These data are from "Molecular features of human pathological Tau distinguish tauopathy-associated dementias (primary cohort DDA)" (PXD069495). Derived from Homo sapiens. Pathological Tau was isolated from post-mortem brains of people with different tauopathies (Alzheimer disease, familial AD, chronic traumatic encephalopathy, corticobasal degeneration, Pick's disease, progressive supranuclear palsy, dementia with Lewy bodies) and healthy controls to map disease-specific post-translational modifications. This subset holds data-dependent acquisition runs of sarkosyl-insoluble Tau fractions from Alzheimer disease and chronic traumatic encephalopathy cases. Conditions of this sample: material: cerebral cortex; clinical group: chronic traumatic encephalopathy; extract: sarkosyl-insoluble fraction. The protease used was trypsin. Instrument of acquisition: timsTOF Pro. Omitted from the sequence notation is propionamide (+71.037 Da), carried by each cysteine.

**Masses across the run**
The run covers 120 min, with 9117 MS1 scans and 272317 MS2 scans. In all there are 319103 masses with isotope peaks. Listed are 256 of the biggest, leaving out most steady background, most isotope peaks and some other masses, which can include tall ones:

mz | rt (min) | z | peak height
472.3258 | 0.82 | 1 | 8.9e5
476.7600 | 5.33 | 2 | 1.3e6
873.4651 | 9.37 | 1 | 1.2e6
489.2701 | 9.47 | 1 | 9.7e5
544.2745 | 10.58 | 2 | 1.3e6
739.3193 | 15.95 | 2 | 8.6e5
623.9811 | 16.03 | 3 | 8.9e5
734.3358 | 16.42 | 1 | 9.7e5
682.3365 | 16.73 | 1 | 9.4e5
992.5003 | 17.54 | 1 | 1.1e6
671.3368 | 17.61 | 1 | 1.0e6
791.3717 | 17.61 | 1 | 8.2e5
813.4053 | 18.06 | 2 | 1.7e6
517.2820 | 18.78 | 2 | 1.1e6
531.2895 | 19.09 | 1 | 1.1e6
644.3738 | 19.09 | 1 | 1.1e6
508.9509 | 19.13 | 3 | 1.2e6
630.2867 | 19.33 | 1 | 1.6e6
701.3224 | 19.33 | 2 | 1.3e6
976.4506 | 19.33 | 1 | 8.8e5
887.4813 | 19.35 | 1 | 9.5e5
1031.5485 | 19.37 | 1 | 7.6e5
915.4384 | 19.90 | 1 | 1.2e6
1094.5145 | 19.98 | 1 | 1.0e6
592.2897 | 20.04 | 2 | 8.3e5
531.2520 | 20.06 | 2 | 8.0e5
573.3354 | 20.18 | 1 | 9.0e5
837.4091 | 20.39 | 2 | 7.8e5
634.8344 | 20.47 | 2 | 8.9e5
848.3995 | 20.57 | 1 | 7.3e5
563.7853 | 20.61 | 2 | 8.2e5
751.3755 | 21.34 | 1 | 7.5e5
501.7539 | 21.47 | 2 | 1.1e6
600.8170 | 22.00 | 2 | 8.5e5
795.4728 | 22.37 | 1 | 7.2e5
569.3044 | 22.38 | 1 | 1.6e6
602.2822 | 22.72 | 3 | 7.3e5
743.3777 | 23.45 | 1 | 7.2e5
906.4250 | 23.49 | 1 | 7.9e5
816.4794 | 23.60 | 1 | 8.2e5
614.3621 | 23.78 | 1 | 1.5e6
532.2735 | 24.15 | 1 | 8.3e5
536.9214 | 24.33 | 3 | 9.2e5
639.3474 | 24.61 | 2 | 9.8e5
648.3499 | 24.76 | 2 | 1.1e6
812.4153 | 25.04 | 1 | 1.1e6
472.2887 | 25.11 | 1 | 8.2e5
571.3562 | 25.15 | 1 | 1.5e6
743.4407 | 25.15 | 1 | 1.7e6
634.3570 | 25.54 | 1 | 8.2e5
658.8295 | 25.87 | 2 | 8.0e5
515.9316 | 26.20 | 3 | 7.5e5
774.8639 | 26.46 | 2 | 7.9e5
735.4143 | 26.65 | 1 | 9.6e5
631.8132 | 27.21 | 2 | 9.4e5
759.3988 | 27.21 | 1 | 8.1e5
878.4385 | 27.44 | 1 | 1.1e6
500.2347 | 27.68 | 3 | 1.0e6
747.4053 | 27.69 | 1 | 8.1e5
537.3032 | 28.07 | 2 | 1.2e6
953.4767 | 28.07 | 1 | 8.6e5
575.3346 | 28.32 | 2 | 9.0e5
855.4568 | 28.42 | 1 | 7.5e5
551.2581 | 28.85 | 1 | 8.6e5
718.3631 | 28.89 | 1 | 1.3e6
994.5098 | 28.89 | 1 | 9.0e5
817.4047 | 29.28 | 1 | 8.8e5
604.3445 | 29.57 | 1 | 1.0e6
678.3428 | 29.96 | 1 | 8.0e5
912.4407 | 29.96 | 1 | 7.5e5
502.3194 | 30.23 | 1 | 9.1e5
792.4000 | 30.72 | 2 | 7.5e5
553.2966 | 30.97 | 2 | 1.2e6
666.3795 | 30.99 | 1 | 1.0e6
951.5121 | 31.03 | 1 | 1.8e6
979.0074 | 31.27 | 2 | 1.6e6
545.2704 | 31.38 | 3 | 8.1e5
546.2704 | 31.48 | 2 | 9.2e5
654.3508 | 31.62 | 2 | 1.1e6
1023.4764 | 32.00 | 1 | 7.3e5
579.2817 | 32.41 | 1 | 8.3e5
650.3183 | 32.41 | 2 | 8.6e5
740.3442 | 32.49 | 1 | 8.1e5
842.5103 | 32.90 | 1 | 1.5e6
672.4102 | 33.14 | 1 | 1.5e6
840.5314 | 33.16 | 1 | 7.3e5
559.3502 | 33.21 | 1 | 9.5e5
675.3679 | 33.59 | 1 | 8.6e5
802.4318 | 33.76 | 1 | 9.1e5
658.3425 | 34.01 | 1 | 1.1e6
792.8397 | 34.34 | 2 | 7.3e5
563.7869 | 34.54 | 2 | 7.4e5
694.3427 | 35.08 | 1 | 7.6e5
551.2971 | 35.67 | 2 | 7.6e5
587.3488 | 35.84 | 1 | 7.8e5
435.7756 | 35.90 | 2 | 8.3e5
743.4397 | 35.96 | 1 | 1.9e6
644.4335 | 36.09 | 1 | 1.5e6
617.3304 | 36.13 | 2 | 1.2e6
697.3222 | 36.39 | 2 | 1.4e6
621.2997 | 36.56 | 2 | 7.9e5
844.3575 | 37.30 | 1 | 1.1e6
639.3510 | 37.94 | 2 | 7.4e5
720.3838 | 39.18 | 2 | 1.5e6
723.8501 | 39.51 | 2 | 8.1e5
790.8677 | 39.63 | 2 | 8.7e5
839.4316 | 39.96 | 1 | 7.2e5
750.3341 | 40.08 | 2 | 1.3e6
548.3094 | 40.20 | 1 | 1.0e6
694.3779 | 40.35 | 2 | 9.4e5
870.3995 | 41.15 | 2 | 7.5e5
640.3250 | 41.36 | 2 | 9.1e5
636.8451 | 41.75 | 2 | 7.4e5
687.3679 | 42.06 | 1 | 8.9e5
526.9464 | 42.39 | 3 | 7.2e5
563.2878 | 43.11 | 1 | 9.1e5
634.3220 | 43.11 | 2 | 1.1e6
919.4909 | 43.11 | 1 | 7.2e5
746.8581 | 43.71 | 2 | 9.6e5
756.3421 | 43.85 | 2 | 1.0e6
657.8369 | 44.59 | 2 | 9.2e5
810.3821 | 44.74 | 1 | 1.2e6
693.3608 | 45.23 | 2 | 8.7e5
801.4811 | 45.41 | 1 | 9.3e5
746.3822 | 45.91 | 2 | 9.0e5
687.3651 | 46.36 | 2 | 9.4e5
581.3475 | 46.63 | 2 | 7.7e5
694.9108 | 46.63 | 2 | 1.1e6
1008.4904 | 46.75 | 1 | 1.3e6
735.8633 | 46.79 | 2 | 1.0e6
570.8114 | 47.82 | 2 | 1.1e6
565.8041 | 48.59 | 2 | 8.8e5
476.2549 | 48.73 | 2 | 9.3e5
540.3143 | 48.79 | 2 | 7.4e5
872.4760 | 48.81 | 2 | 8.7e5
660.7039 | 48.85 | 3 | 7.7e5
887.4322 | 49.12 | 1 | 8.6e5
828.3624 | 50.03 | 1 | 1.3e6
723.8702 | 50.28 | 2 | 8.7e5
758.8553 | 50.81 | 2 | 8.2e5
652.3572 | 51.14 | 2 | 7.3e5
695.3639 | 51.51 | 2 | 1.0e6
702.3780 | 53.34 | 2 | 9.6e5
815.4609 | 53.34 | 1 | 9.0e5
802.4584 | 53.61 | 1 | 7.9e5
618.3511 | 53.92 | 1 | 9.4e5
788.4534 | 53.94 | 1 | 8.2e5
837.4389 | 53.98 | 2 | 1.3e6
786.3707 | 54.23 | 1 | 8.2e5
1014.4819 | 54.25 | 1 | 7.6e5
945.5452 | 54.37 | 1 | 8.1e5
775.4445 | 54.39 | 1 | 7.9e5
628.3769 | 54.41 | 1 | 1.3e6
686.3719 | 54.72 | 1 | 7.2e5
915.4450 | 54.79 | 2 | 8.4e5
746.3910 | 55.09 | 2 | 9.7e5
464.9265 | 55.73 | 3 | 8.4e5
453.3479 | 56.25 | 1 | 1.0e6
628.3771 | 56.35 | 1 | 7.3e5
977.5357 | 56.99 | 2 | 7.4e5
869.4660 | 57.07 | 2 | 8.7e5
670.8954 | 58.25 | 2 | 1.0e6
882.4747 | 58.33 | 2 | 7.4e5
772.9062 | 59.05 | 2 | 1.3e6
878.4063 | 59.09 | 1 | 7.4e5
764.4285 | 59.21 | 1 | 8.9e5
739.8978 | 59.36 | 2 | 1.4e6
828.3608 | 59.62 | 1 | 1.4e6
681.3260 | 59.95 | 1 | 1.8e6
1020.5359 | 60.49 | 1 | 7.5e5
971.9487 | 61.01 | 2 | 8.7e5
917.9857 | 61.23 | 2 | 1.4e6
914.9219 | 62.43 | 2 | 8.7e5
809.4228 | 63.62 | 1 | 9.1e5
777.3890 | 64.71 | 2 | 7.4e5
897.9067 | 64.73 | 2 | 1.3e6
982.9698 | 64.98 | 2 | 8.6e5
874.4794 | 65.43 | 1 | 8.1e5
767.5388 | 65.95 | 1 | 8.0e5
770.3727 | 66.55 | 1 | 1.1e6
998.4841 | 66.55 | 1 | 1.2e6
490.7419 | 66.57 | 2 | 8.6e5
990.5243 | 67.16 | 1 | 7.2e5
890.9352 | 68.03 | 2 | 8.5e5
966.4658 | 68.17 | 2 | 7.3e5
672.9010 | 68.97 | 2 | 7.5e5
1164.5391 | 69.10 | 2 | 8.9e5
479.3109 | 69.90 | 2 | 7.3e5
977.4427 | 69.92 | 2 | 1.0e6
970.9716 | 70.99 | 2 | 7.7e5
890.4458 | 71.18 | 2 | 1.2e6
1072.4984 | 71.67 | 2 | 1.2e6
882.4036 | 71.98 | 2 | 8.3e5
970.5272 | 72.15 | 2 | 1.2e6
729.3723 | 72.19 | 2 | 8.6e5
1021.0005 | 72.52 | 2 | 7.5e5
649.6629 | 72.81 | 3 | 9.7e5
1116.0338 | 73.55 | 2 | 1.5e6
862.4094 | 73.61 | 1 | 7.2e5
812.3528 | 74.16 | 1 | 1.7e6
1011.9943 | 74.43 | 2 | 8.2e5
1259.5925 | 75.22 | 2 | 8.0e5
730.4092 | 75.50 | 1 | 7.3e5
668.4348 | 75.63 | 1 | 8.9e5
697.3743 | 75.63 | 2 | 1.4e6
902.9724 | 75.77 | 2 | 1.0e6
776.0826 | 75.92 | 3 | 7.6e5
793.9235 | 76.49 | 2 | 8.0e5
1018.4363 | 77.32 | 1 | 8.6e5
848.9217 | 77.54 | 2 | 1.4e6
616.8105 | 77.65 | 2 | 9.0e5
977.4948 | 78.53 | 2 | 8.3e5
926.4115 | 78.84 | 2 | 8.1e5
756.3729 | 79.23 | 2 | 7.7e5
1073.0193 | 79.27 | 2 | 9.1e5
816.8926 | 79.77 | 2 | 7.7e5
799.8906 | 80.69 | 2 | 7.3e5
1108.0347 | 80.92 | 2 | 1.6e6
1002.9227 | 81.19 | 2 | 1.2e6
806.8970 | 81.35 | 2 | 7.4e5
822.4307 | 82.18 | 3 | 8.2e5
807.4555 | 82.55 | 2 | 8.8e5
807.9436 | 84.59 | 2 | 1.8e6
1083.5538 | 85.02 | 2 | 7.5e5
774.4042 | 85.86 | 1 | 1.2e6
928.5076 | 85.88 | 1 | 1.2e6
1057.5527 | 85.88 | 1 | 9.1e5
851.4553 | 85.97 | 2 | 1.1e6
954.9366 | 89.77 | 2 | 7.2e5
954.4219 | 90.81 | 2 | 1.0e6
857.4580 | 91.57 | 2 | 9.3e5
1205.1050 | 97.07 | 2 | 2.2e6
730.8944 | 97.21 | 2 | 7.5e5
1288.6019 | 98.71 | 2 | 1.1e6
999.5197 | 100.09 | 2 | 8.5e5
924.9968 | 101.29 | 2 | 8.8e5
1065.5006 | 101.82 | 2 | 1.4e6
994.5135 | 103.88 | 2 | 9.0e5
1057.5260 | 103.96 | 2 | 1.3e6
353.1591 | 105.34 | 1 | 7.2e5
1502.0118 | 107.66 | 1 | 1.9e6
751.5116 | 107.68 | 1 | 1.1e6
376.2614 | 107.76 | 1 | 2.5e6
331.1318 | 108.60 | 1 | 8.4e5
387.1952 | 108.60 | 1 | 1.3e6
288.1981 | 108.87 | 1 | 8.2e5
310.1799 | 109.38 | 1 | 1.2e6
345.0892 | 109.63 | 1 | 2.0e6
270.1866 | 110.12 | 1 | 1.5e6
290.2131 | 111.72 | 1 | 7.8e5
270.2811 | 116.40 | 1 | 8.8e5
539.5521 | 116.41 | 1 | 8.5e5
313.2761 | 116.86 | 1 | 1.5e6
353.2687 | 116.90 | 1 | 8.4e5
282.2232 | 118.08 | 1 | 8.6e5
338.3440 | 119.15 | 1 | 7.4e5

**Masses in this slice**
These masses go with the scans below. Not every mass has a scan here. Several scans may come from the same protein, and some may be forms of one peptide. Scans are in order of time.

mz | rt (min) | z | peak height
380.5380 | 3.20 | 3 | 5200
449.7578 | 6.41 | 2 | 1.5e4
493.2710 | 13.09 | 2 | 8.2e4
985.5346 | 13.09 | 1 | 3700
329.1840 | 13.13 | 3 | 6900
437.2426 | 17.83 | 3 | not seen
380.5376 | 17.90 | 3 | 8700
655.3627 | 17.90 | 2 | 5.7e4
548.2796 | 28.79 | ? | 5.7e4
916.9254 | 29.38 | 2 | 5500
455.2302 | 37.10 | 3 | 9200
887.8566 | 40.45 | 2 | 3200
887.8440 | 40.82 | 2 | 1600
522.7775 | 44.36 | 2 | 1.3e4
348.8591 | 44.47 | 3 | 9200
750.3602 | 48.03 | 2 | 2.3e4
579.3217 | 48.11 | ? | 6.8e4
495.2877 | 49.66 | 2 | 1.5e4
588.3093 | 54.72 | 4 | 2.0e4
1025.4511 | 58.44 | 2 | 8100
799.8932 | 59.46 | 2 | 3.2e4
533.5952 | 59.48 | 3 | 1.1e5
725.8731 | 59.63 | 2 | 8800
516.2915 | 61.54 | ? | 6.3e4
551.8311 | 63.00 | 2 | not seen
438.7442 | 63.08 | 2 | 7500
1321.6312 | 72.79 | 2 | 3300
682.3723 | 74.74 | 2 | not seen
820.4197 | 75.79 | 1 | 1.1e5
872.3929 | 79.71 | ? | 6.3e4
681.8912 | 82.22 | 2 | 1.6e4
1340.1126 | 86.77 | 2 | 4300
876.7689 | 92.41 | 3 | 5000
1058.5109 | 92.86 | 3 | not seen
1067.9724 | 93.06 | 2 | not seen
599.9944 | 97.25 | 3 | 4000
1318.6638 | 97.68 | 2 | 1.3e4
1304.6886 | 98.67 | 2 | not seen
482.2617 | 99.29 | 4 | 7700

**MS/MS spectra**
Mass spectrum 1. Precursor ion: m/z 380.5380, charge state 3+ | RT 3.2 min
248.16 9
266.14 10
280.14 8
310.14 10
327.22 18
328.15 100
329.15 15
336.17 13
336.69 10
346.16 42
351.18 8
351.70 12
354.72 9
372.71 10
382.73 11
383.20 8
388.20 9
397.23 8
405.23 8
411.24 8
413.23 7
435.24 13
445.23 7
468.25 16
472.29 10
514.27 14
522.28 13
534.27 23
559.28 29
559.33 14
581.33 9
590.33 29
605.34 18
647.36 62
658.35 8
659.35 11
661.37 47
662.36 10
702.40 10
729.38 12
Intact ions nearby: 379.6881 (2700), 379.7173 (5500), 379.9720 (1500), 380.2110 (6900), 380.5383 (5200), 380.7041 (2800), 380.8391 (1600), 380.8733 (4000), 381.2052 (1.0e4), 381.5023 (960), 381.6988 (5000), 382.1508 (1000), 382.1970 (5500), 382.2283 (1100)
Identified fragments: {"y2": 248.16, "b5 2+": 280.14, "b3-H2O": 328.15, "b6 2+": 336.69, "b3": 346.16, "internal HVN": 351.18, "b4": 445.23, "y4": 468.25, "b5": 559.28, "y5": 581.33, "b7": 729.38}
Candidates:
* HAHVNLGYTK (secure)

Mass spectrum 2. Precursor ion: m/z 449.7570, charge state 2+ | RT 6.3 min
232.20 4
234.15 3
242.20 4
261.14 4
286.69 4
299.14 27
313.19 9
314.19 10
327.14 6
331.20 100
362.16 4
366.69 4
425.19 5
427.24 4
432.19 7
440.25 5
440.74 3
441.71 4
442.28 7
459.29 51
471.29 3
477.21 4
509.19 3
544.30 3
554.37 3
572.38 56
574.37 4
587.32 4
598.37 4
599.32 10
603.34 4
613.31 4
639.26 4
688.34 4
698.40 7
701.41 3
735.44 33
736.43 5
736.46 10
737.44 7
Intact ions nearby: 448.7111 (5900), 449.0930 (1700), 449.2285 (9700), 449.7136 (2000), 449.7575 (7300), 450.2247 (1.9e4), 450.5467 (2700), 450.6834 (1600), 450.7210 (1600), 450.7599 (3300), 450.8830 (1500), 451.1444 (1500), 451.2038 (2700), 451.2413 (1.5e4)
Identified fragments: {"y2": 234.15, "y5 2+": 286.69, "a2": 299.14, "y3-H2O": 313.19, "b2": 327.14, "y3": 331.20, "y4": 459.29, "y5": 572.38, "y6": 735.44}
Candidates:
* YYLKPSK (secure)

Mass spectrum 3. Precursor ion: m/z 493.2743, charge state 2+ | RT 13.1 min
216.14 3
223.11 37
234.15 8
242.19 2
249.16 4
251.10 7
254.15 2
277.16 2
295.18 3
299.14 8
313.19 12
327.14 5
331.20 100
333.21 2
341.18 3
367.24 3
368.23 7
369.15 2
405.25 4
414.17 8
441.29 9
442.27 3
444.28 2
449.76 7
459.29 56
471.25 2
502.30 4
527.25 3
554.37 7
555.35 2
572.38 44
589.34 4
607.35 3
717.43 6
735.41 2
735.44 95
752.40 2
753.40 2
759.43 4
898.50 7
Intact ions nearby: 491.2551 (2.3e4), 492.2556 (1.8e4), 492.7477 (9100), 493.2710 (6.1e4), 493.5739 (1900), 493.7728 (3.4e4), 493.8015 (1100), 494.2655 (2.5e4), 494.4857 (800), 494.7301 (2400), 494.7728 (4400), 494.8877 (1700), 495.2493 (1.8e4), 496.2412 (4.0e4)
Relative to scan 2, this peptide measures about 87.03 Da heavier. Shared peaks include scan 2's y2, y3, y4, y5 and y6. Shifted by that mass: that scan's b2 to 414.17 (b3 here).
Identified fragments: {"a2": 223.11, "y2": 234.15, "internal LK": 242.19, "internal YL-CO": 249.16, "b2": 251.10, "internal YL": 277.16, "internal YY-CO": 299.14, "y3-H2O": 313.19, "internal YY": 327.14, "y3": 331.20, "y6 2+": 368.23, "internal YLK": 405.25, "b3": 414.17, "y4-H2O": 441.29, "y4-NH3": 442.27, "y7 2+": 449.76, "y4": 459.29, "internal YLKP": 502.30, "b4": 527.25, "y5-H2O": 554.37, "y5-NH3": 555.35, "y5": 572.38, "y6-H2O": 717.43, "y6": 735.44, "b6": 752.40, "y7": 898.50}
Candidates:
* SYYLKPSK (secure)

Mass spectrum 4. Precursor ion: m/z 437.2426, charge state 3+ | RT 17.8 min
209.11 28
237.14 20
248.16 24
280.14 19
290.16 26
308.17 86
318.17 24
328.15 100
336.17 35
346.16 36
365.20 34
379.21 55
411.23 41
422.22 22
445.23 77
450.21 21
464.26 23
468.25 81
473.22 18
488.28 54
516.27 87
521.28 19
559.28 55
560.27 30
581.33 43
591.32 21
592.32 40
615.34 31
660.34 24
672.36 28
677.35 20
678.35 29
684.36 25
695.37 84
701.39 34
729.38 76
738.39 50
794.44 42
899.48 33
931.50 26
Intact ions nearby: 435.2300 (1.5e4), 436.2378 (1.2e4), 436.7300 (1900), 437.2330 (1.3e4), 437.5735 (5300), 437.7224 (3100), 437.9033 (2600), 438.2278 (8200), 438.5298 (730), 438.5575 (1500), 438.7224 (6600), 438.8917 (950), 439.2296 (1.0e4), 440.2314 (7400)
Compared with scan 1, this peptide measures about 170.11 Da heavier. Shared peaks include scan 1's y2, y4 and y5. Moved by the same mass, divided by the ion's charge: scan 1's b3 to 516.27 (b5 here), b4 to 615.34 (b6 here), b5 to 729.38 (b7 here), b5 2+ to 365.20 (b7 2+ here), b7 to 899.48 (b9 here).
Identified fragments: {"internal VH": 237.14, "y2": 248.16, "b3-H2O": 290.16, "b3": 308.17, "internal HAH": 346.16, "b7 2+": 365.20, "b4": 379.21, "y3": 411.23, "internal AHVN": 422.22, "internal VHAH": 445.23, "internal HVNL": 464.26, "y4": 468.25, "a5": 488.28, "b5": 516.27, "y5": 581.33, "b6": 615.34, "y6-NH3": 678.35, "y6": 695.37, "a7": 701.39, "b7": 729.38, "y7": 794.44, "b9": 899.48, "y8": 931.50}
Candidates:
* AVHAHVNLGYTK (secure)

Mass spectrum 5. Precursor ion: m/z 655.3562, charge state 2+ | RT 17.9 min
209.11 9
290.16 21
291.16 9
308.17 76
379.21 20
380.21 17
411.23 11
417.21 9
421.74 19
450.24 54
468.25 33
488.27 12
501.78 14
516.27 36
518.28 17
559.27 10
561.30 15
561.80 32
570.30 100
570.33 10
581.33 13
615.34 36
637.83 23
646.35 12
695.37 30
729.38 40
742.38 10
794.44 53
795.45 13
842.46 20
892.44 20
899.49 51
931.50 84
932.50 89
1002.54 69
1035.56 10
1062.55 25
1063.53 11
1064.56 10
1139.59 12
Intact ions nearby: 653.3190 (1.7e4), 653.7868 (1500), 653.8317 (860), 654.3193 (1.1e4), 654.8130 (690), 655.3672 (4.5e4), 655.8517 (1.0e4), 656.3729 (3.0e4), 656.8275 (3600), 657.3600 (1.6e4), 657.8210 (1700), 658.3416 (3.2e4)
The same neutral mass as scan 4, in a different charge state and at about the same time. The peaks in common include that scan's b7, b9, y3, y4, y5, y6, y7 and y8.
Identified fragments: {"b3-H2O": 290.16, "b3": 308.17, "b4": 379.21, "y3": 411.23, "b8 2+": 421.74, "b9 2+": 450.24, "y4": 468.25, "a5": 488.27, "y9 2+": 501.78, "b5": 516.27, "y10-H2O 2+": 561.30, "y10-NH3 2+": 561.80, "y10 2+": 570.30, "y5": 581.33, "b6": 615.34, "p-H2O 2+": 646.35, "y6": 695.37, "b7": 729.38, "y7": 794.44, "b8": 842.46, "b9": 899.49, "y8": 931.50, "y8 iso1": 932.50, "y9": 1002.54, "b10": 1062.55, "y10": 1139.59}
Candidates:
* AVHAHVNLGYTK (secure)

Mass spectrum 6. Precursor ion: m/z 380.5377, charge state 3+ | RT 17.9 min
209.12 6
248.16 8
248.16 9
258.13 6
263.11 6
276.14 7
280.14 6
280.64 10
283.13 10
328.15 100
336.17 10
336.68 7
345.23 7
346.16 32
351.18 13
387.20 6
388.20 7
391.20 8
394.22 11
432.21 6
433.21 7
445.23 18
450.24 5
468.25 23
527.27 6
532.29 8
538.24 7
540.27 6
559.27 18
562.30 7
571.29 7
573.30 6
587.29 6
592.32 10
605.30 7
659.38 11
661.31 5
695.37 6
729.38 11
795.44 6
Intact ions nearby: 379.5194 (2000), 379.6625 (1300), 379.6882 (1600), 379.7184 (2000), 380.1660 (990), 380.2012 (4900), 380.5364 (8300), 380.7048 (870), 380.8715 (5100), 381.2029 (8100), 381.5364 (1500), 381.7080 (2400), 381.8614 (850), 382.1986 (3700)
The same precursor as scan 1, but 15 min later. Shared peaks include that scan's b3, b4, b5, b5 2+, b6 2+, b7, y2 and y4.
Identified fragments: {"y2": 248.16, "b5 2+": 280.14, "b3-H2O": 328.15, "b6 2+": 336.68, "b3": 346.16, "internal HVN": 351.18, "b4": 445.23, "y4-H2O": 450.24, "y4": 468.25, "b5": 559.27, "y6": 695.37, "b7": 729.38}
Candidates:
* HAHVNLGYTK (secure)

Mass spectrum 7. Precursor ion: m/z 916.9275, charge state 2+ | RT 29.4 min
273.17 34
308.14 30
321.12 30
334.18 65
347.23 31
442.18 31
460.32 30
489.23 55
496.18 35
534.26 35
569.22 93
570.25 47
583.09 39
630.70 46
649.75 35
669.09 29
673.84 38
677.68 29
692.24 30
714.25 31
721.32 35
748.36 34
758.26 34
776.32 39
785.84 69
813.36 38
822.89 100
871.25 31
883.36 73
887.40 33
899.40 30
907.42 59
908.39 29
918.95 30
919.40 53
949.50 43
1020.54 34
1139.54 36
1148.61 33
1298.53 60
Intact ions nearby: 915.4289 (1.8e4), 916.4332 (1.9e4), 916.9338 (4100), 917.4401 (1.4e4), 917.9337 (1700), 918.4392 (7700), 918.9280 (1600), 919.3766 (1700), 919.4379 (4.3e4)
Identified fragments: {"b3-H2O": 308.14, "y3": 347.23, "b8 2+": 442.18, "y4": 460.32, "internal HNED": 496.18, "b5": 569.22, "b8": 883.36, "p-H2O 2+": 907.42, "y8": 949.50, "y9": 1020.54, "y10": 1148.61}
Candidates:
* STHNEDQASCEVLTVK at M+1 (favoured)

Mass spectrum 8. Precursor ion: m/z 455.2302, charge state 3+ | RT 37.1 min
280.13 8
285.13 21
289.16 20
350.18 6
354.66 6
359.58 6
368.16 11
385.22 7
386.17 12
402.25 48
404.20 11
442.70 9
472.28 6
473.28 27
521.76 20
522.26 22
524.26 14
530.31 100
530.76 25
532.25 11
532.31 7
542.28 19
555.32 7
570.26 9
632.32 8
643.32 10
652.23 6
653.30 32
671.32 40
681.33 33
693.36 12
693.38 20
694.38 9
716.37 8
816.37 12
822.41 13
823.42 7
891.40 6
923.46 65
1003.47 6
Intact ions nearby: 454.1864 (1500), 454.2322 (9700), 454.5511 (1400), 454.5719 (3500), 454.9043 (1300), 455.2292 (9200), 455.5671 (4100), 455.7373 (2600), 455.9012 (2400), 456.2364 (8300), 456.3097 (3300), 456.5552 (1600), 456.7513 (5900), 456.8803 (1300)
Identified fragments: {"internal FH": 285.13, "y2": 289.16, "internal HTE": 368.16, "y3-NH3": 385.22, "y3": 402.25, "y4": 473.28, "y9-H2O 2+": 521.76, "y9-NH3 2+": 522.26, "b5-H2O": 524.26, "y5": 530.31, "y9 2+": 530.76, "b5": 542.28, "a6": 643.32, "b6-H2O": 653.30, "b6": 671.32, "y6": 693.36, "b7-H2O": 816.37, "y7": 822.41, "b8": 891.40, "y8": 923.46}
Candidates:
* GVFHTEYGALNR (secure)

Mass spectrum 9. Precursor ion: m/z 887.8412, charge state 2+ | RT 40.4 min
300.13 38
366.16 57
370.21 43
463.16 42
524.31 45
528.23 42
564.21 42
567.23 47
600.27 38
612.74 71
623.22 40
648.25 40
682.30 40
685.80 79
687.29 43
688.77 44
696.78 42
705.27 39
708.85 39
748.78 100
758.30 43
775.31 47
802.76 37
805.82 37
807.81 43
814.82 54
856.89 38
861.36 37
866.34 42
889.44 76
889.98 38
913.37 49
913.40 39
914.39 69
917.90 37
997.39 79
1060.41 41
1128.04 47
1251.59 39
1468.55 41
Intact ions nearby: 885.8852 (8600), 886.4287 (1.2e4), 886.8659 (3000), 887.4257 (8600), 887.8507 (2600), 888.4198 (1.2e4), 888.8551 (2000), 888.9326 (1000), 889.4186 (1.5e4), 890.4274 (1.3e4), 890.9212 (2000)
Identified fragments: {"b4-H2O": 463.16, "y5": 682.30, "y11 2+": 705.27, "y12 2+": 748.78, "y7": 913.37, "y8": 1060.41}
Candidates:
* FMSDAYM[Oxidation]GCDQEYK (favoured)

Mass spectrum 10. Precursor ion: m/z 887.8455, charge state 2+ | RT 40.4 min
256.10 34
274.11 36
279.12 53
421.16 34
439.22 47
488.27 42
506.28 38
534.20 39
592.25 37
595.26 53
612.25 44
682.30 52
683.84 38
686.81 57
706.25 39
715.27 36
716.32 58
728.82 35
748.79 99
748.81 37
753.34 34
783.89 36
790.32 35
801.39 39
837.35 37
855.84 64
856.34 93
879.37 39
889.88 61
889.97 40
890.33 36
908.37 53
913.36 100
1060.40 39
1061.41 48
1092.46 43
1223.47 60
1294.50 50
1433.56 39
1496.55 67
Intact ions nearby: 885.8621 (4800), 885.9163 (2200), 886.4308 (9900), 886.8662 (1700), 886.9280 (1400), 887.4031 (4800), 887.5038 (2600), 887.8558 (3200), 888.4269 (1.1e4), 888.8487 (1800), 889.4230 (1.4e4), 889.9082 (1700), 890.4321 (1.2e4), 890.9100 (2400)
Identified fragments: {"b2": 279.12, "y3": 439.22, "b5-H2O": 534.20, "y9 2+": 612.25, "y5": 682.30, "b6": 715.27, "y12 2+": 748.79, "y6": 856.34, "y7": 913.36, "y8": 1060.40, "y8 iso1": 1061.41, "y9": 1223.47, "y10": 1294.50, "y12": 1496.55}
Candidates:
* FMSDAYM[Oxidation]GCDQEYK (secure)

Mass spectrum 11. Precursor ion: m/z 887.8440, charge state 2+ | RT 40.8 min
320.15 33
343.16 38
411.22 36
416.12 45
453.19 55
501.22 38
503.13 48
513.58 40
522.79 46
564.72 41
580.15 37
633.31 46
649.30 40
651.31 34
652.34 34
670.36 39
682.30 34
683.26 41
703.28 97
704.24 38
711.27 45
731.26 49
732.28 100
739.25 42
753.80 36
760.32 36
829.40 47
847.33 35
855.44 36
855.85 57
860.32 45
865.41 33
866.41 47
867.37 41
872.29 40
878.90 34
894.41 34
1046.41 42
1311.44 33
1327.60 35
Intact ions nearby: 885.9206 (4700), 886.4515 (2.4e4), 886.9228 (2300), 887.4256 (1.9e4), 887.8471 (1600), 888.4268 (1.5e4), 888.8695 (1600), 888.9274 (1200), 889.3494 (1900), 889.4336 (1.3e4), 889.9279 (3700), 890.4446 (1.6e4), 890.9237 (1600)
Identified fragments: {"y5": 682.30, "p-CH4SO 2+": 855.85}
Candidates:
* FMSDAYM[Oxidation]GCDQEYK (outside chance)
* FM[Oxidation]SDAYMGCDQEYK (outside chance)
The site of the modification is ambiguous.

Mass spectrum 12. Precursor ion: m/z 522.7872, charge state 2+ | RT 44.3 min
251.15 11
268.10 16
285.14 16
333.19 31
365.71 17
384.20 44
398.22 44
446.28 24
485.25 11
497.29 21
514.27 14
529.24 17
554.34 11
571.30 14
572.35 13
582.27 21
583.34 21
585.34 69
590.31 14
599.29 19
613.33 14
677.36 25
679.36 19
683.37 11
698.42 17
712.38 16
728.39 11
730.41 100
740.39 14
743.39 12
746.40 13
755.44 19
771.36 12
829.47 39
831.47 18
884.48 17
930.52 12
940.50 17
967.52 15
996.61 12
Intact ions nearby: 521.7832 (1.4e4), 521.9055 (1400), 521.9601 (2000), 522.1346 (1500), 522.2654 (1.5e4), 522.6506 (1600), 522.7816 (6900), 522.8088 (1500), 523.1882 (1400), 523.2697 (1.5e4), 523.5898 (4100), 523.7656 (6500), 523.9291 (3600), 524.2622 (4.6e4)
Identified fragments: {"y2": 333.19, "y5 2+": 365.71, "internal VFH": 384.20, "internal FHI": 398.22, "y3": 446.28, "internal TVFH": 485.25, "internal VFHI": 497.29, "p-NH3 2+": 514.27, "a5": 571.30, "b5-NH3": 582.27, "y4": 583.34, "b5": 599.29, "b6": 712.38, "y5": 730.41, "y6": 829.47, "y7": 930.52}
Candidates:
* NTVFHIWK (secure)

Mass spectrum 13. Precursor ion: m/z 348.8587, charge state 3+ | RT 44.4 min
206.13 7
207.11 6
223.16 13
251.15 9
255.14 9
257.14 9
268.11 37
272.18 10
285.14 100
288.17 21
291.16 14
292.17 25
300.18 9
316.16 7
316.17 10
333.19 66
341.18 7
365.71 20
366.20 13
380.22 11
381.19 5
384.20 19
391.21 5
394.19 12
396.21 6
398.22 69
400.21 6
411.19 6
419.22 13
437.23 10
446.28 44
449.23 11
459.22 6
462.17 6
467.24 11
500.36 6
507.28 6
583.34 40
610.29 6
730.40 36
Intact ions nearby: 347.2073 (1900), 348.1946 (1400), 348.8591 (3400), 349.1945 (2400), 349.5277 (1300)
Same neutral mass as scan 12, at another charge and at about the same time. Recurring here: scan 12's y2, y3, y4, y5 and y5 2+.
Identified fragments: {"y4 2+": 292.17, "y2-NH3": 316.16, "y2": 333.19, "y5 2+": 365.71, "internal VFH": 384.20, "internal FHI": 398.22, "internal HIW": 437.23, "y3": 446.28, "y4": 583.34, "y5": 730.40}
Candidates:
* NTVFHIWK (secure)

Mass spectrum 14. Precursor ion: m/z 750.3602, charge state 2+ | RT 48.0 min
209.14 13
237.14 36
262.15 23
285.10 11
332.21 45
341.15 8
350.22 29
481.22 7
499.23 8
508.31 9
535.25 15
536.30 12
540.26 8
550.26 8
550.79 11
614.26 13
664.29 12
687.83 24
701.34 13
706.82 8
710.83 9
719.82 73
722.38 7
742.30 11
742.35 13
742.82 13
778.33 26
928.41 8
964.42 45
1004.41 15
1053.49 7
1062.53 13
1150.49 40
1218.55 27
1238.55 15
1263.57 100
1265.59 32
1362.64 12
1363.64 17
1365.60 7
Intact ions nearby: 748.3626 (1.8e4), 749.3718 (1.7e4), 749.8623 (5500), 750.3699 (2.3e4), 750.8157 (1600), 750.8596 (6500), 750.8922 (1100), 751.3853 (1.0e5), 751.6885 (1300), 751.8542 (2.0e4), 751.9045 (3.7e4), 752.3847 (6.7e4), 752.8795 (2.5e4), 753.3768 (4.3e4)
Identified fragments: {"a2": 209.14, "b2": 237.14, "y2": 262.15, "b3-H2O": 332.21, "b3": 350.22, "a4": 508.31, "y5": 535.25, "b4": 536.30, "y6": 664.29, "b5": 722.38, "y7": 778.33, "y8": 964.42, "y9": 1150.49, "b10": 1238.55, "y10": 1263.57, "y11": 1362.64, "y11 iso1": 1363.64}
Candidates:
* HVLWWNESADSR (secure)

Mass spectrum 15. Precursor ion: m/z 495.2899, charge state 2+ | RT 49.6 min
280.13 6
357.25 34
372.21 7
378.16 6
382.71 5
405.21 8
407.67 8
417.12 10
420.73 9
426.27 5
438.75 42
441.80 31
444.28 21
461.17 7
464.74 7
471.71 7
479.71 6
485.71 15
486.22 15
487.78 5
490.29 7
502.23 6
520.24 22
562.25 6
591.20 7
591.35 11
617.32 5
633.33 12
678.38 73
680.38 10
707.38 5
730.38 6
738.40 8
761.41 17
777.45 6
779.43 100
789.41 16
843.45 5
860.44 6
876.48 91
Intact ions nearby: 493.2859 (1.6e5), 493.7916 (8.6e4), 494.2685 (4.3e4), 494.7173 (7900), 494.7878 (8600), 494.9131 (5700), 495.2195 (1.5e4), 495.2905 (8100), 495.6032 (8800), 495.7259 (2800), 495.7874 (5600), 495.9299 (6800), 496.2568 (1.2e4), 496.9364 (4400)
Identified fragments: {"y3": 357.25, "y4-H2O": 426.27, "y8 2+": 438.75, "y4": 444.28, "internal PTSFS": 520.24, "y5": 591.35, "b6": 633.33, "y6": 678.38, "b7": 730.38, "y7-H2O": 761.41, "y7": 779.43, "b8": 843.45, "y8": 876.48}
Candidates:
* IPTSFSPLK (secure)

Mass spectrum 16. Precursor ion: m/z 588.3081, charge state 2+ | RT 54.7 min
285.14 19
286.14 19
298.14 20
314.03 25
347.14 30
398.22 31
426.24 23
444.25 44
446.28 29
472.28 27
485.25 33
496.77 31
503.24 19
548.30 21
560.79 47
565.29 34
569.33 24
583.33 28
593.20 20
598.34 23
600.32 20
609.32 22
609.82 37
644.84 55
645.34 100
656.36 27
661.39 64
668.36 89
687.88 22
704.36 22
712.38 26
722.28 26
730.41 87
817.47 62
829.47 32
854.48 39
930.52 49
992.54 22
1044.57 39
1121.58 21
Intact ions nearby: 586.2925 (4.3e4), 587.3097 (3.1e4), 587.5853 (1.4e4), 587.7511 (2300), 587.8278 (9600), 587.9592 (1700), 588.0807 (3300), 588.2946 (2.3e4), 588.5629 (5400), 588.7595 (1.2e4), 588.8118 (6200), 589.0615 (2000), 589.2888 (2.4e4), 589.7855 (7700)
Relative to scan 12, the neutral mass is about 131.04 Da heavier. Recurring here: scan 12's y3, y4, y5, y6 and y7.
Identified fragments: {"b3": 347.14, "internal FHI": 398.22, "y3": 446.28, "internal TVFH": 485.25, "y4": 583.33, "y5": 730.41, "y6": 829.47, "y7": 930.52, "y8": 1044.57}
Candidates:
* MNTVFHIWK (secure)

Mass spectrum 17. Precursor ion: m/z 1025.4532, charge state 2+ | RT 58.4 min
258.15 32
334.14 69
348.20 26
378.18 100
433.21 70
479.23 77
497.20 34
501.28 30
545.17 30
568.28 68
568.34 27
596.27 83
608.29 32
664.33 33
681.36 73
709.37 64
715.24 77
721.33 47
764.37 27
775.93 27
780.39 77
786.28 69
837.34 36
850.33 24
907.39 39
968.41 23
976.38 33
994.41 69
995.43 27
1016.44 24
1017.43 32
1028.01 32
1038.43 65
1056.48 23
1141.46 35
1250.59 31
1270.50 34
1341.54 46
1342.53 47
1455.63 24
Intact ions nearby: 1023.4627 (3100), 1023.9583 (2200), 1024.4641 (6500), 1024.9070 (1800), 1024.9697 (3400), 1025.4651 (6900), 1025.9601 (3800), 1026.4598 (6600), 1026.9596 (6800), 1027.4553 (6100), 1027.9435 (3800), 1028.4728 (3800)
Identified fragments: {"b3": 334.14, "y3": 378.18, "b4": 433.21, "y4": 479.23, "b5": 596.27, "a6": 681.36, "b6": 709.37, "y6": 721.33, "b7": 780.39, "y8": 907.39, "y9": 994.41, "p-H2O 2+": 1016.44, "b9": 1056.48, "y10": 1141.46, "y11": 1270.50, "y12": 1341.54, "y12 iso1": 1342.53}
Candidates:
* GFEVYLAEM[Oxidation]SADNQTCGK (secure)

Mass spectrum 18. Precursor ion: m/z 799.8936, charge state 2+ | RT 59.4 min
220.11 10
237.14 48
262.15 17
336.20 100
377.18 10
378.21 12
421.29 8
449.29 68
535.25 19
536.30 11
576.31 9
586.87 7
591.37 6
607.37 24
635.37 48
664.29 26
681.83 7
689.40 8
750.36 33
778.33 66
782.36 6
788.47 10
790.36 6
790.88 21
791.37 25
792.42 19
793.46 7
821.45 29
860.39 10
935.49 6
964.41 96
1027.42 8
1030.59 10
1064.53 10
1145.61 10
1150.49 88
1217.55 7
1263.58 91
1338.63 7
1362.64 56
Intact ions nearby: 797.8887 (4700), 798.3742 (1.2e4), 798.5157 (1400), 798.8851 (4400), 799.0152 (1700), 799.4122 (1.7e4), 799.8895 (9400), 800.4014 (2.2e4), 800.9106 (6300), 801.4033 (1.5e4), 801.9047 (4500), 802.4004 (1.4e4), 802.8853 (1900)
Relative to scan 14, this peptide measures about 99.07 Da heavier. Shared peaks include that scan's y2, y5, y6, y7, y8, y9, y10 and y11. Moved by the same mass: that scan's b2 to 336.20 (b3 here), b3 to 449.29 (b4 here), b4 to 635.37 (b5 here), b5 to 821.45 (b6 here).
Identified fragments: {"b2": 237.14, "y2": 262.15, "b3": 336.20, "y3": 377.18, "a4": 421.29, "b4": 449.29, "y5": 535.25, "internal HVLW": 536.30, "a5": 607.37, "b5": 635.37, "y6": 664.29, "y11 2+": 681.83, "y12 2+": 750.36, "y7": 778.33, "p-H2O 2+": 790.88, "p-NH3 2+": 791.37, "a6": 793.46, "b6": 821.45, "b7": 935.49, "y8": 964.41, "b8": 1064.53, "y9": 1150.49, "y10": 1263.58, "y11": 1362.64}
Candidates:
* VHVLWWNESADSR (secure)

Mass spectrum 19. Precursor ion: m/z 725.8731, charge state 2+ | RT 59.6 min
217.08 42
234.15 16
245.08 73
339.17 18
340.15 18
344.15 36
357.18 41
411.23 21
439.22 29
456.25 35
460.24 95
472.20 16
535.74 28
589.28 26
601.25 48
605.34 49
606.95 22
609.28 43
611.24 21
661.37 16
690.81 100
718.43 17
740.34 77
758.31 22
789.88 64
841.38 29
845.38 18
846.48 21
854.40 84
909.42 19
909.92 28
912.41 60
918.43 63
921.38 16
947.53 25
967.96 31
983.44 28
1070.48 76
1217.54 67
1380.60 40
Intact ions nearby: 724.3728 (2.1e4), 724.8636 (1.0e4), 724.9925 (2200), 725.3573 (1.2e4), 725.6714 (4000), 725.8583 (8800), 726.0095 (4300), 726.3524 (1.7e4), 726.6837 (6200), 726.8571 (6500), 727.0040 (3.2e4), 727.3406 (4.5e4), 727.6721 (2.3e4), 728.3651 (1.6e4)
Identified fragments: {"y5": 605.34, "y6": 718.43, "y7": 846.48, "y8": 947.53}
Candidates:
* LSCETQLPVSFR (probable)

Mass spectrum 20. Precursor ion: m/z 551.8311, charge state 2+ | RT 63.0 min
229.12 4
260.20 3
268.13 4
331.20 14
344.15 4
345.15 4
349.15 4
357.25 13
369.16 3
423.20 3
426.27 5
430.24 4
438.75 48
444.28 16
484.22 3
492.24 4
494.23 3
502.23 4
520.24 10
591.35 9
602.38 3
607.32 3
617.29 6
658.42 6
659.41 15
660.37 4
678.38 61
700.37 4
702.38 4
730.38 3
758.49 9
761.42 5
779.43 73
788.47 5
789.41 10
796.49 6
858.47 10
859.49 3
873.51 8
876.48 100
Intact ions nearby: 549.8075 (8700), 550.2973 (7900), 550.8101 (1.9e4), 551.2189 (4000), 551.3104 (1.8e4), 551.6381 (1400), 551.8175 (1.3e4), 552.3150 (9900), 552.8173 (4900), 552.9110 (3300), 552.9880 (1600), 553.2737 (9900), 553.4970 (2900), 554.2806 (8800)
Compared with scan 15, this peptide measures about 113.08 Da heavier. The peaks in common include scan 15's y3, y4, y5, y6, y7, y8 and y8 2+.
Identified fragments: {"y2": 260.20, "y3": 357.25, "y4-H2O": 426.27, "y8 2+": 438.75, "y4": 444.28, "internal PTSFS": 520.24, "y5": 591.35, "internal PTSFSP": 617.29, "y6-H2O": 660.37, "y6": 678.38, "y7-H2O": 761.42, "y7": 779.43, "y8-H2O": 858.47, "y8": 876.48}
Candidates:
* LIPTSFSPLK (secure)

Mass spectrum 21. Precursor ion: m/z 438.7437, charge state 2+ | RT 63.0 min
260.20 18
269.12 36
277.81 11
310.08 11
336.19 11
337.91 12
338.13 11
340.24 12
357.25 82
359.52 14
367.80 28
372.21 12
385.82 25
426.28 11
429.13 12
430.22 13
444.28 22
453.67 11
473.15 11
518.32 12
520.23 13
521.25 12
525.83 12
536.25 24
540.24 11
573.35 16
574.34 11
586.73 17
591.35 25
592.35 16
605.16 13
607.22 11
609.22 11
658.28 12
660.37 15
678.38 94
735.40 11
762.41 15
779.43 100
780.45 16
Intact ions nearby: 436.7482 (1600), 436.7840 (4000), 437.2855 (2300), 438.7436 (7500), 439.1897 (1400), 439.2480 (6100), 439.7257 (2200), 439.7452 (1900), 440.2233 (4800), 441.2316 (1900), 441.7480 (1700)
Compared with scan 15, this peptide measures about 113.09 Da lighter. Recurring here: that scan's y3, y4, y5, y6 and y7. Moved by the same mass: scan 15's b6 to 520.23 (b5 here).
Identified fragments: {"y2": 260.20, "y3": 357.25, "y4-H2O": 426.28, "y4": 444.28, "b5": 520.23, "y5": 591.35, "y6-H2O": 660.37, "y6": 678.38, "y7-NH3": 762.41, "y7": 779.43}
Candidates:
* PTSFSPLK (secure)

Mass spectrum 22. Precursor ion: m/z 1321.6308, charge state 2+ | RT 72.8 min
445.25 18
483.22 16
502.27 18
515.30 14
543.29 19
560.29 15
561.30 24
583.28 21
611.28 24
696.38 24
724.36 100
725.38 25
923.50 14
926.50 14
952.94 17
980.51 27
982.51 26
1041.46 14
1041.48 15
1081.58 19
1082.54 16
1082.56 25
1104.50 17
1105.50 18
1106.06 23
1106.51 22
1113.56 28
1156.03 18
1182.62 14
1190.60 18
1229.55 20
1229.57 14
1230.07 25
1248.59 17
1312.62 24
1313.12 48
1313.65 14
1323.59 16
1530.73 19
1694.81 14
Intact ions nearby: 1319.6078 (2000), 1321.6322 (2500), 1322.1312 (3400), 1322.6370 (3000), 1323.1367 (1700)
Identified fragments: {"b5-H2O": 543.29, "b5": 561.30, "b6": 724.36, "y8": 923.50, "y9": 980.51, "y18 2+": 1041.48, "y10": 1081.58, "y19 2+": 1105.50, "y20 2+": 1156.03, "y11": 1182.62, "y21 2+": 1229.57, "y21 2+ iso1": 1230.07, "p-H2O 2+": 1312.62, "p-NH3 2+": 1313.12, "y14": 1530.73}
Candidates:
* IAFTQYPQYSCSTTGSSLNAIYR (probable)

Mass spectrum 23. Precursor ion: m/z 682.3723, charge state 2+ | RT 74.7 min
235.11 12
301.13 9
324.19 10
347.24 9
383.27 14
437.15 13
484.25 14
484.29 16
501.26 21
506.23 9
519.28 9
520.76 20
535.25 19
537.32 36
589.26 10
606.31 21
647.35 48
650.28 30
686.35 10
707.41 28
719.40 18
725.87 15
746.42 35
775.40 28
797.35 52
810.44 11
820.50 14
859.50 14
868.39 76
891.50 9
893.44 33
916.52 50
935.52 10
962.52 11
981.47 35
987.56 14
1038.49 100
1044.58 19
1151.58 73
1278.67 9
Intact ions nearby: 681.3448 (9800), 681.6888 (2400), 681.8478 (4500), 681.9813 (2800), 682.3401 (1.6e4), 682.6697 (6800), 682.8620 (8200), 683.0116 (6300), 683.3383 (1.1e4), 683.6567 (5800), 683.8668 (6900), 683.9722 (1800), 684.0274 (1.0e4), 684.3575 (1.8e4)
Identified fragments: {"b4": 383.27, "internal FDC": 437.15, "y4": 535.25, "y5": 650.28, "y6": 797.35, "y7": 868.39, "y8": 981.47, "y9": 1038.49, "y10": 1151.58}
Candidates:
* VIIGLAFDCVDK (secure)

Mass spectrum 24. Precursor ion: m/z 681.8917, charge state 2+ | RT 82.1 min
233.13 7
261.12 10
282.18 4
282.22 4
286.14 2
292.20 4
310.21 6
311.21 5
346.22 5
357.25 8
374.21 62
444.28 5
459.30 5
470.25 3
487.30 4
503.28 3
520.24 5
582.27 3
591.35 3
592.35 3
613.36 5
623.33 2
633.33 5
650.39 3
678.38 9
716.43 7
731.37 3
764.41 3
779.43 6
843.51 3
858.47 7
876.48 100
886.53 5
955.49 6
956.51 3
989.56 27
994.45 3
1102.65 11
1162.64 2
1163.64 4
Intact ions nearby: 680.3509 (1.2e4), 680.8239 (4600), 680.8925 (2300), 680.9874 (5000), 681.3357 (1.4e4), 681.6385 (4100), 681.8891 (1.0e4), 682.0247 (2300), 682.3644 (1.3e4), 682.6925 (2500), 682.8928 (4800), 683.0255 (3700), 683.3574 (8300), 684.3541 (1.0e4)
Compared with scan 20, this peptide measures about 260.12 Da heavier. The peaks in common include that scan's y3, y4, y5, y6, y7 and y8.
Identified fragments: {"a2": 233.13, "b2": 261.12, "internal PTS": 286.14, "b3-CH4SO": 310.21, "a3": 346.22, "y3": 357.25, "b3": 374.21, "y4": 444.28, "a4": 459.30, "b4": 487.30, "internal PTSFS": 520.24, "y5": 591.35, "y6": 678.38, "y7": 779.43, "y8-H2O": 858.47, "y8": 876.48, "y9": 989.56, "y10": 1102.65}
Candidates:
* M[Oxidation]LLIPTSFSPLK (secure)

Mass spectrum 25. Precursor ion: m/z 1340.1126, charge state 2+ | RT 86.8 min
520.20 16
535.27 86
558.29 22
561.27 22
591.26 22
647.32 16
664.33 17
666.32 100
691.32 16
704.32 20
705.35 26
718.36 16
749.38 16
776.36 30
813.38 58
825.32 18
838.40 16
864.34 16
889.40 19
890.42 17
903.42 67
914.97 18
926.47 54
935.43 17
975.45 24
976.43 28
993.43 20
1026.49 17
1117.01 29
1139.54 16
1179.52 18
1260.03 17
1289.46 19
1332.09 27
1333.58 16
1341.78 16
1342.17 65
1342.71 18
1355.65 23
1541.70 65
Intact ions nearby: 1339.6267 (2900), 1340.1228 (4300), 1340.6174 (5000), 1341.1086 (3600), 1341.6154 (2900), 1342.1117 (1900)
Identified fragments: {"y5": 535.27, "y6": 666.32, "b6": 704.32, "y7": 813.38, "y8": 926.47, "b9": 975.45, "y20 2+": 1117.01, "y12": 1355.65, "y14": 1541.70}
Candidates:
* AVEFQEAQ[Deamidated]AYADDNSLLFMETSAK (uncertain)
* AVEFQEAQAYADDNSLLFMETSAK at M+1 (outside chance)
Either deamidation, or the instrument picked a heavier isotope.

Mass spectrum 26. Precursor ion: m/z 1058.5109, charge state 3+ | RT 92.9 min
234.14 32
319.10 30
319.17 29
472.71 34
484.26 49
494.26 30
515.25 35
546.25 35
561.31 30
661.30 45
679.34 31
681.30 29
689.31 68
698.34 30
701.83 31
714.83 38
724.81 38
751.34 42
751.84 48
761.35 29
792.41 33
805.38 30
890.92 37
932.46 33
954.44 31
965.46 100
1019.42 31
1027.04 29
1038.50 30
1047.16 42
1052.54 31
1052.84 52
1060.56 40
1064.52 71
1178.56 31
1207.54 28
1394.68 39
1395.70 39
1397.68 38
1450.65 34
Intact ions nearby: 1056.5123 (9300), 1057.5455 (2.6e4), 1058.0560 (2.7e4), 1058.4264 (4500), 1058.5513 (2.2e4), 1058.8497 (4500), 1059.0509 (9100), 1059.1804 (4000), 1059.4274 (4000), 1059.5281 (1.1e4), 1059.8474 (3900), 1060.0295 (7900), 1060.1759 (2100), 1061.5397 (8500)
Identified fragments: {"y6-NH3": 661.30, "b12 2+": 689.31, "b14-H2O 2+": 751.34, "b14-NH3 2+": 751.84, "y8": 965.46, "b8": 1019.42, "y9": 1064.52, "y12": 1394.68}
Candidates:
* GQFHEYQESTIGAAFLTQTVCLDDTTVK (uncertain)

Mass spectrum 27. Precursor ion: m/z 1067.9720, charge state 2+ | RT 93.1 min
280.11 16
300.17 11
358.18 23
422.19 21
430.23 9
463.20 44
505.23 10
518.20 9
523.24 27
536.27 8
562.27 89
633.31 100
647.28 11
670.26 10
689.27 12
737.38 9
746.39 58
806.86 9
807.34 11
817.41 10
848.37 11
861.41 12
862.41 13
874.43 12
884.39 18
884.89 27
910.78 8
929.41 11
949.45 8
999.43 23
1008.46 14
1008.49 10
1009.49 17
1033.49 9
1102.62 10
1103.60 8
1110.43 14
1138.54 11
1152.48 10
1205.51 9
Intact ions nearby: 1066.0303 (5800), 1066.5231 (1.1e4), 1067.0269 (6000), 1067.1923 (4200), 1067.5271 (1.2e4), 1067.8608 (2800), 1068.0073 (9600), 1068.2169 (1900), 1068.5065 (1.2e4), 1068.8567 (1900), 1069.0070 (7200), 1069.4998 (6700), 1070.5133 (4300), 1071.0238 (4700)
Identified fragments: {"b8": 1110.43, "y9": 1138.54}
Candidates:
* ECERDYQDDTLELYNR at M+2 (uncertain)

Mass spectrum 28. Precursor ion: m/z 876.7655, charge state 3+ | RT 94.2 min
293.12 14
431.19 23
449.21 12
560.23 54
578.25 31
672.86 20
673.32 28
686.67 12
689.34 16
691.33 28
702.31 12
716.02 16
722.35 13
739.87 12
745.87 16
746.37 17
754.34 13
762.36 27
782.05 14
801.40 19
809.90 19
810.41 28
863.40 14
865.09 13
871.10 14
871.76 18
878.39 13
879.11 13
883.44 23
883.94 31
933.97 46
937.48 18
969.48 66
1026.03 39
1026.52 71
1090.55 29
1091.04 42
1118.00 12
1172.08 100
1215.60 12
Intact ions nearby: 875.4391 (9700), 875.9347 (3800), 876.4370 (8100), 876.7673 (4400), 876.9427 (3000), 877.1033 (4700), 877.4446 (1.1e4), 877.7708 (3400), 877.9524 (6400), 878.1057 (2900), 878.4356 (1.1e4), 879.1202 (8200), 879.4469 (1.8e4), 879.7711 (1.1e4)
Identified fragments: {"internal YE": 293.12, "b4-H2O": 431.19, "b4": 449.21, "b5-H2O": 560.23, "b5": 578.25, "b6-H2O": 673.32, "b6": 691.33, "y14 2+": 745.87, "y14 2+ iso1": 746.37, "b7": 762.36, "y15-NH3 2+": 801.40, "y15 2+": 809.90, "y15 2+ iso1": 810.41, "b8": 863.40, "p-NH3 3+": 871.10, "y16 2+": 883.44, "y16 2+ iso1": 883.94, "y17 2+": 933.97, "y18-CH4SO 2+": 937.48, "y18 2+": 969.48, "y19 2+": 1026.03, "y19 2+ iso1": 1026.52, "y20 2+": 1090.55, "y20 2+ iso1": 1091.04, "y21 2+": 1172.08, "y12": 1215.60}
Candidates:
* EGVYELATFQM[Oxidation]KPGGPALWGDAFK (probable)

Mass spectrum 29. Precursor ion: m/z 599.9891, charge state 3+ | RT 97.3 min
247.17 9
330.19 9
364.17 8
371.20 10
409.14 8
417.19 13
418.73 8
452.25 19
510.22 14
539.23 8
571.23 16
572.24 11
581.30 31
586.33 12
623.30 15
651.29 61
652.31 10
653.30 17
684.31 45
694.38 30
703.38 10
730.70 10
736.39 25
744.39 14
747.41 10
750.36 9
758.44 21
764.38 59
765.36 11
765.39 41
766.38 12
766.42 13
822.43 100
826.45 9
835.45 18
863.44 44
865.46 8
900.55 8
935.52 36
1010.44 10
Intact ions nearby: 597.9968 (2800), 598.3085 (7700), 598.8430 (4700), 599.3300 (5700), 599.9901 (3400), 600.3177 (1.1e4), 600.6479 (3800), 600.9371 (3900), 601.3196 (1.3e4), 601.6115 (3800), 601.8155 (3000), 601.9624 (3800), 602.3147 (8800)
Identified fragments: {"b3-H2O": 330.19, "internal GALE": 371.20, "y4": 452.25, "y5": 581.30, "a5": 623.30, "b5": 651.29, "y6": 694.38, "y7-H2O": 747.41, "internal PHECLV": 750.36, "b6": 764.38, "y8": 822.43, "a7": 835.45, "b7": 863.44, "y9": 935.52}
Candidates:
* IPHECLVIGALESAFK (probable)

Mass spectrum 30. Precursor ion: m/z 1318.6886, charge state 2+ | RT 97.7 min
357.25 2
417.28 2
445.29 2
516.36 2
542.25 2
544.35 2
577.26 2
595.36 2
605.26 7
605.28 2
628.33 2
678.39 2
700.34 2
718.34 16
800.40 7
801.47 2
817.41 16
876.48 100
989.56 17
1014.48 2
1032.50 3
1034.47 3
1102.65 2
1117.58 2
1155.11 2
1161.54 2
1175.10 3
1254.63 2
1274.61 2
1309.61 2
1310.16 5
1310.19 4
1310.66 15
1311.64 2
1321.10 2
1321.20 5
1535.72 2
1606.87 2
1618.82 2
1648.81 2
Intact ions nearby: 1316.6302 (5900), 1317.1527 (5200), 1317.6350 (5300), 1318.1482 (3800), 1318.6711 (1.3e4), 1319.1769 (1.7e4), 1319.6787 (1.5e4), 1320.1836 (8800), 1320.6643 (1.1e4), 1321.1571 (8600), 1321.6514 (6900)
Identified fragments: {"y3": 357.25, "y6": 678.39, "y8": 876.48, "y9": 989.56, "y10": 1102.65, "p-NH3 2+": 1310.19}
Candidates:
* [Formyl]-ESVNYLVSQQNMLLIPTSFSPLK (outside chance)

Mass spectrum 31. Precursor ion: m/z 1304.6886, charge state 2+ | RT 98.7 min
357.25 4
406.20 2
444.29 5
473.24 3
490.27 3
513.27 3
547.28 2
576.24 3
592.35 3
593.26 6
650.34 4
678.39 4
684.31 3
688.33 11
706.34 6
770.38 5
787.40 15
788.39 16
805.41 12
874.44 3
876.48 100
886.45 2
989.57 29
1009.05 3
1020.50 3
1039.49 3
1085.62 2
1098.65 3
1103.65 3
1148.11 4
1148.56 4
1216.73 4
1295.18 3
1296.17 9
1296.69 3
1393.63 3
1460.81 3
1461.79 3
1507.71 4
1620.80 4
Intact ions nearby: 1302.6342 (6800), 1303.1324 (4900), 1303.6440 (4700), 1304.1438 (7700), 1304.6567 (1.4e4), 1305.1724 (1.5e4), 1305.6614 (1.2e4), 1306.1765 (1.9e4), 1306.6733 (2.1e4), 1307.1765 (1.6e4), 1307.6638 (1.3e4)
Relative to scan 20, this peptide measures about 1505.71 Da heavier. Recurring here: that scan's y3, y4, y6 and y8.
Identified fragments: {"y3": 357.25, "y4": 444.29, "internal VNYL": 490.27, "b5-NH3": 576.24, "b5": 593.26, "y6": 678.39, "b6-H2O": 688.33, "b6": 706.34, "b7-H2O": 787.40, "b7-NH3": 788.39, "b7": 805.41, "b8-H2O": 874.44, "y8": 876.48, "y9": 989.57, "b9": 1020.50, "y10-NH3": 1085.62, "b10": 1148.56, "p-NH3 2+": 1296.17, "b12": 1393.63, "y13": 1460.81}
Candidates:
* ESVNYLVSQQNMLLIPTSFSPLK (secure)

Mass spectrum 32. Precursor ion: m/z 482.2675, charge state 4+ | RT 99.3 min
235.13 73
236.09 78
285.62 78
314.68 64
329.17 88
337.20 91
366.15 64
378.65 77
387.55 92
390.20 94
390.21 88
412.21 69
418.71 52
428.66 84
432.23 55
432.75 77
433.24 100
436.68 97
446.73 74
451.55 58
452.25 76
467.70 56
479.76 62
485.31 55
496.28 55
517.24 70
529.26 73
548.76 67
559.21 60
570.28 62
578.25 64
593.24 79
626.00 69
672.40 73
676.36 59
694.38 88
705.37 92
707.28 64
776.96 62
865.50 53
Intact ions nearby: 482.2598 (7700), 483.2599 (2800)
Identified fragments: {"b6 2+": 390.20, "b7 2+": 446.73, "y4": 452.25, "b8 2+": 496.28, "y6-H2O": 676.36, "y6": 694.38}
Candidates:
* KIPHECLVIGALESAFK (probable)

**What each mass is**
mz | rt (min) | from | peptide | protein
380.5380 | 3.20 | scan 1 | HAHVNLGYTK | NIPSNAP3A
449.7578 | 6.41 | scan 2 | YYLKPSK | NIPSNAP3A
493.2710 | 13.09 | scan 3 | SYYLKPSK | NIPSNAP3A
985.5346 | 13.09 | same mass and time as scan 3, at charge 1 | SYYLKPSK | NIPSNAP3A
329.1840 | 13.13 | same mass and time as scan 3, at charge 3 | SYYLKPSK | NIPSNAP3A
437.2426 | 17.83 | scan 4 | AVHAHVNLGYTK | NIPSNAP3A
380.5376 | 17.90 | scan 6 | HAHVNLGYTK | NIPSNAP3A
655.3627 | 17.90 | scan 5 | AVHAHVNLGYTK | NIPSNAP3A
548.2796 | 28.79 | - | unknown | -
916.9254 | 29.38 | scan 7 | STHNEDQASCEVLTVK at M+1 (uncertain) | PPM1H, if the peptide is right
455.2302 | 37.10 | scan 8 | GVFHTEYGALNR | NIPSNAP3A
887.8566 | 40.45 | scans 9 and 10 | FMSDAYM[Oxidation]GCDQEYK | SNRNP200
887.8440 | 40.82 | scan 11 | FMSDAYM[Oxidation]GCDQEYK (only a guess) | SNRNP200, if the peptide is right
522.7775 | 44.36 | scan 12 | NTVFHIWK | NIPSNAP3A
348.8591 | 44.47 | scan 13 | NTVFHIWK | NIPSNAP3A
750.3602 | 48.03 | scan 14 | HVLWWNESADSR | NIPSNAP3A (or a close relative)
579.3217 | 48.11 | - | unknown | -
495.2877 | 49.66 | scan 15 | IPTSFSPLK | NIPSNAP3A
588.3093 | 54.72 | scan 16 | MNTVFHIWK | NIPSNAP3A
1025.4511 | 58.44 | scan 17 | GFEVYLAEM[Oxidation]SADNQTCGK | YLPM1
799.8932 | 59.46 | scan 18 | VHVLWWNESADSR | NIPSNAP3A (or a close relative)
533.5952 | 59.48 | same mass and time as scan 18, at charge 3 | VHVLWWNESADSR | NIPSNAP3A (or a close relative)
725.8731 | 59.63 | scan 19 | LSCETQLPVSFR | SNRNP200
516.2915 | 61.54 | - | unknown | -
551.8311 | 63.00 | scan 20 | LIPTSFSPLK | NIPSNAP3A
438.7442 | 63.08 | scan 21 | PTSFSPLK | NIPSNAP3A
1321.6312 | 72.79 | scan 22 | IAFTQYPQYSCSTTGSSLNAIYR | FECH
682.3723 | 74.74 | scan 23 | VIIGLAFDCVDK | NID1
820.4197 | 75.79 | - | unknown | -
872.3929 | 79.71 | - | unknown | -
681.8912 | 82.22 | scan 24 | M[Oxidation]LLIPTSFSPLK | NIPSNAP3A
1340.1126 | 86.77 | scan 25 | AVEFQEAQ[Deamidated]AYADDNSLLFMETSAK (uncertain) | RAB5C, if the peptide is right
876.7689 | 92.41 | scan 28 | EGVYELATFQM[Oxidation]KPGGPALWGDAFK | NIPSNAP3A
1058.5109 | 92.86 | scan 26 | GQFHEYQESTIGAAFLTQTVCLDDTTVK (uncertain) | RAB5C, if the peptide is right
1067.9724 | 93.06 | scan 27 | ECERDYQDDTLELYNR at M+2 (uncertain) | YLPM1, if the peptide is right
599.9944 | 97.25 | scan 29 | IPHECLVIGALESAFK | PPM1H
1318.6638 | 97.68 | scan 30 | [Formyl]-ESVNYLVSQQNMLLIPTSFSPLK (only a guess) | NIPSNAP3A, if the peptide is right
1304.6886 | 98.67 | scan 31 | ESVNYLVSQQNMLLIPTSFSPLK | NIPSNAP3A
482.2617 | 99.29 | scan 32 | KIPHECLVIGALESAFK | PPM1H

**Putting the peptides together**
- Scans 1, 2, 3, 4, 5, 6, 8, 12, 13, 14, 15, 16, 18, 20, 21, 24, 28 and 31: 15 peptides of Protein NipSnap homolog 3A (NIPSNAP3A, Q9UFN0). These scans cover residues 41-48, 81-89, 143-166, 168-179, 182-206 and 225-247 of its 247 residues. 2 of the peptides could also come from a close relative. Scan 30 may belong here too.
- Scans 10 and 19: 2 peptides of U5 small nuclear ribonucleoprotein 200 kDa helicase (SNRNP200, O75643). These scans cover residues 1276-1287 and 2108-2121 of its 2136 residues. Scans 9 and 11 may belong here too.
- Scans 29 and 32: 2 peptides of Protein phosphatase 1H (PPM1H, Q9ULR3). These scans cover residues 234-250 of its 514 residues. Scan 7 may belong here too.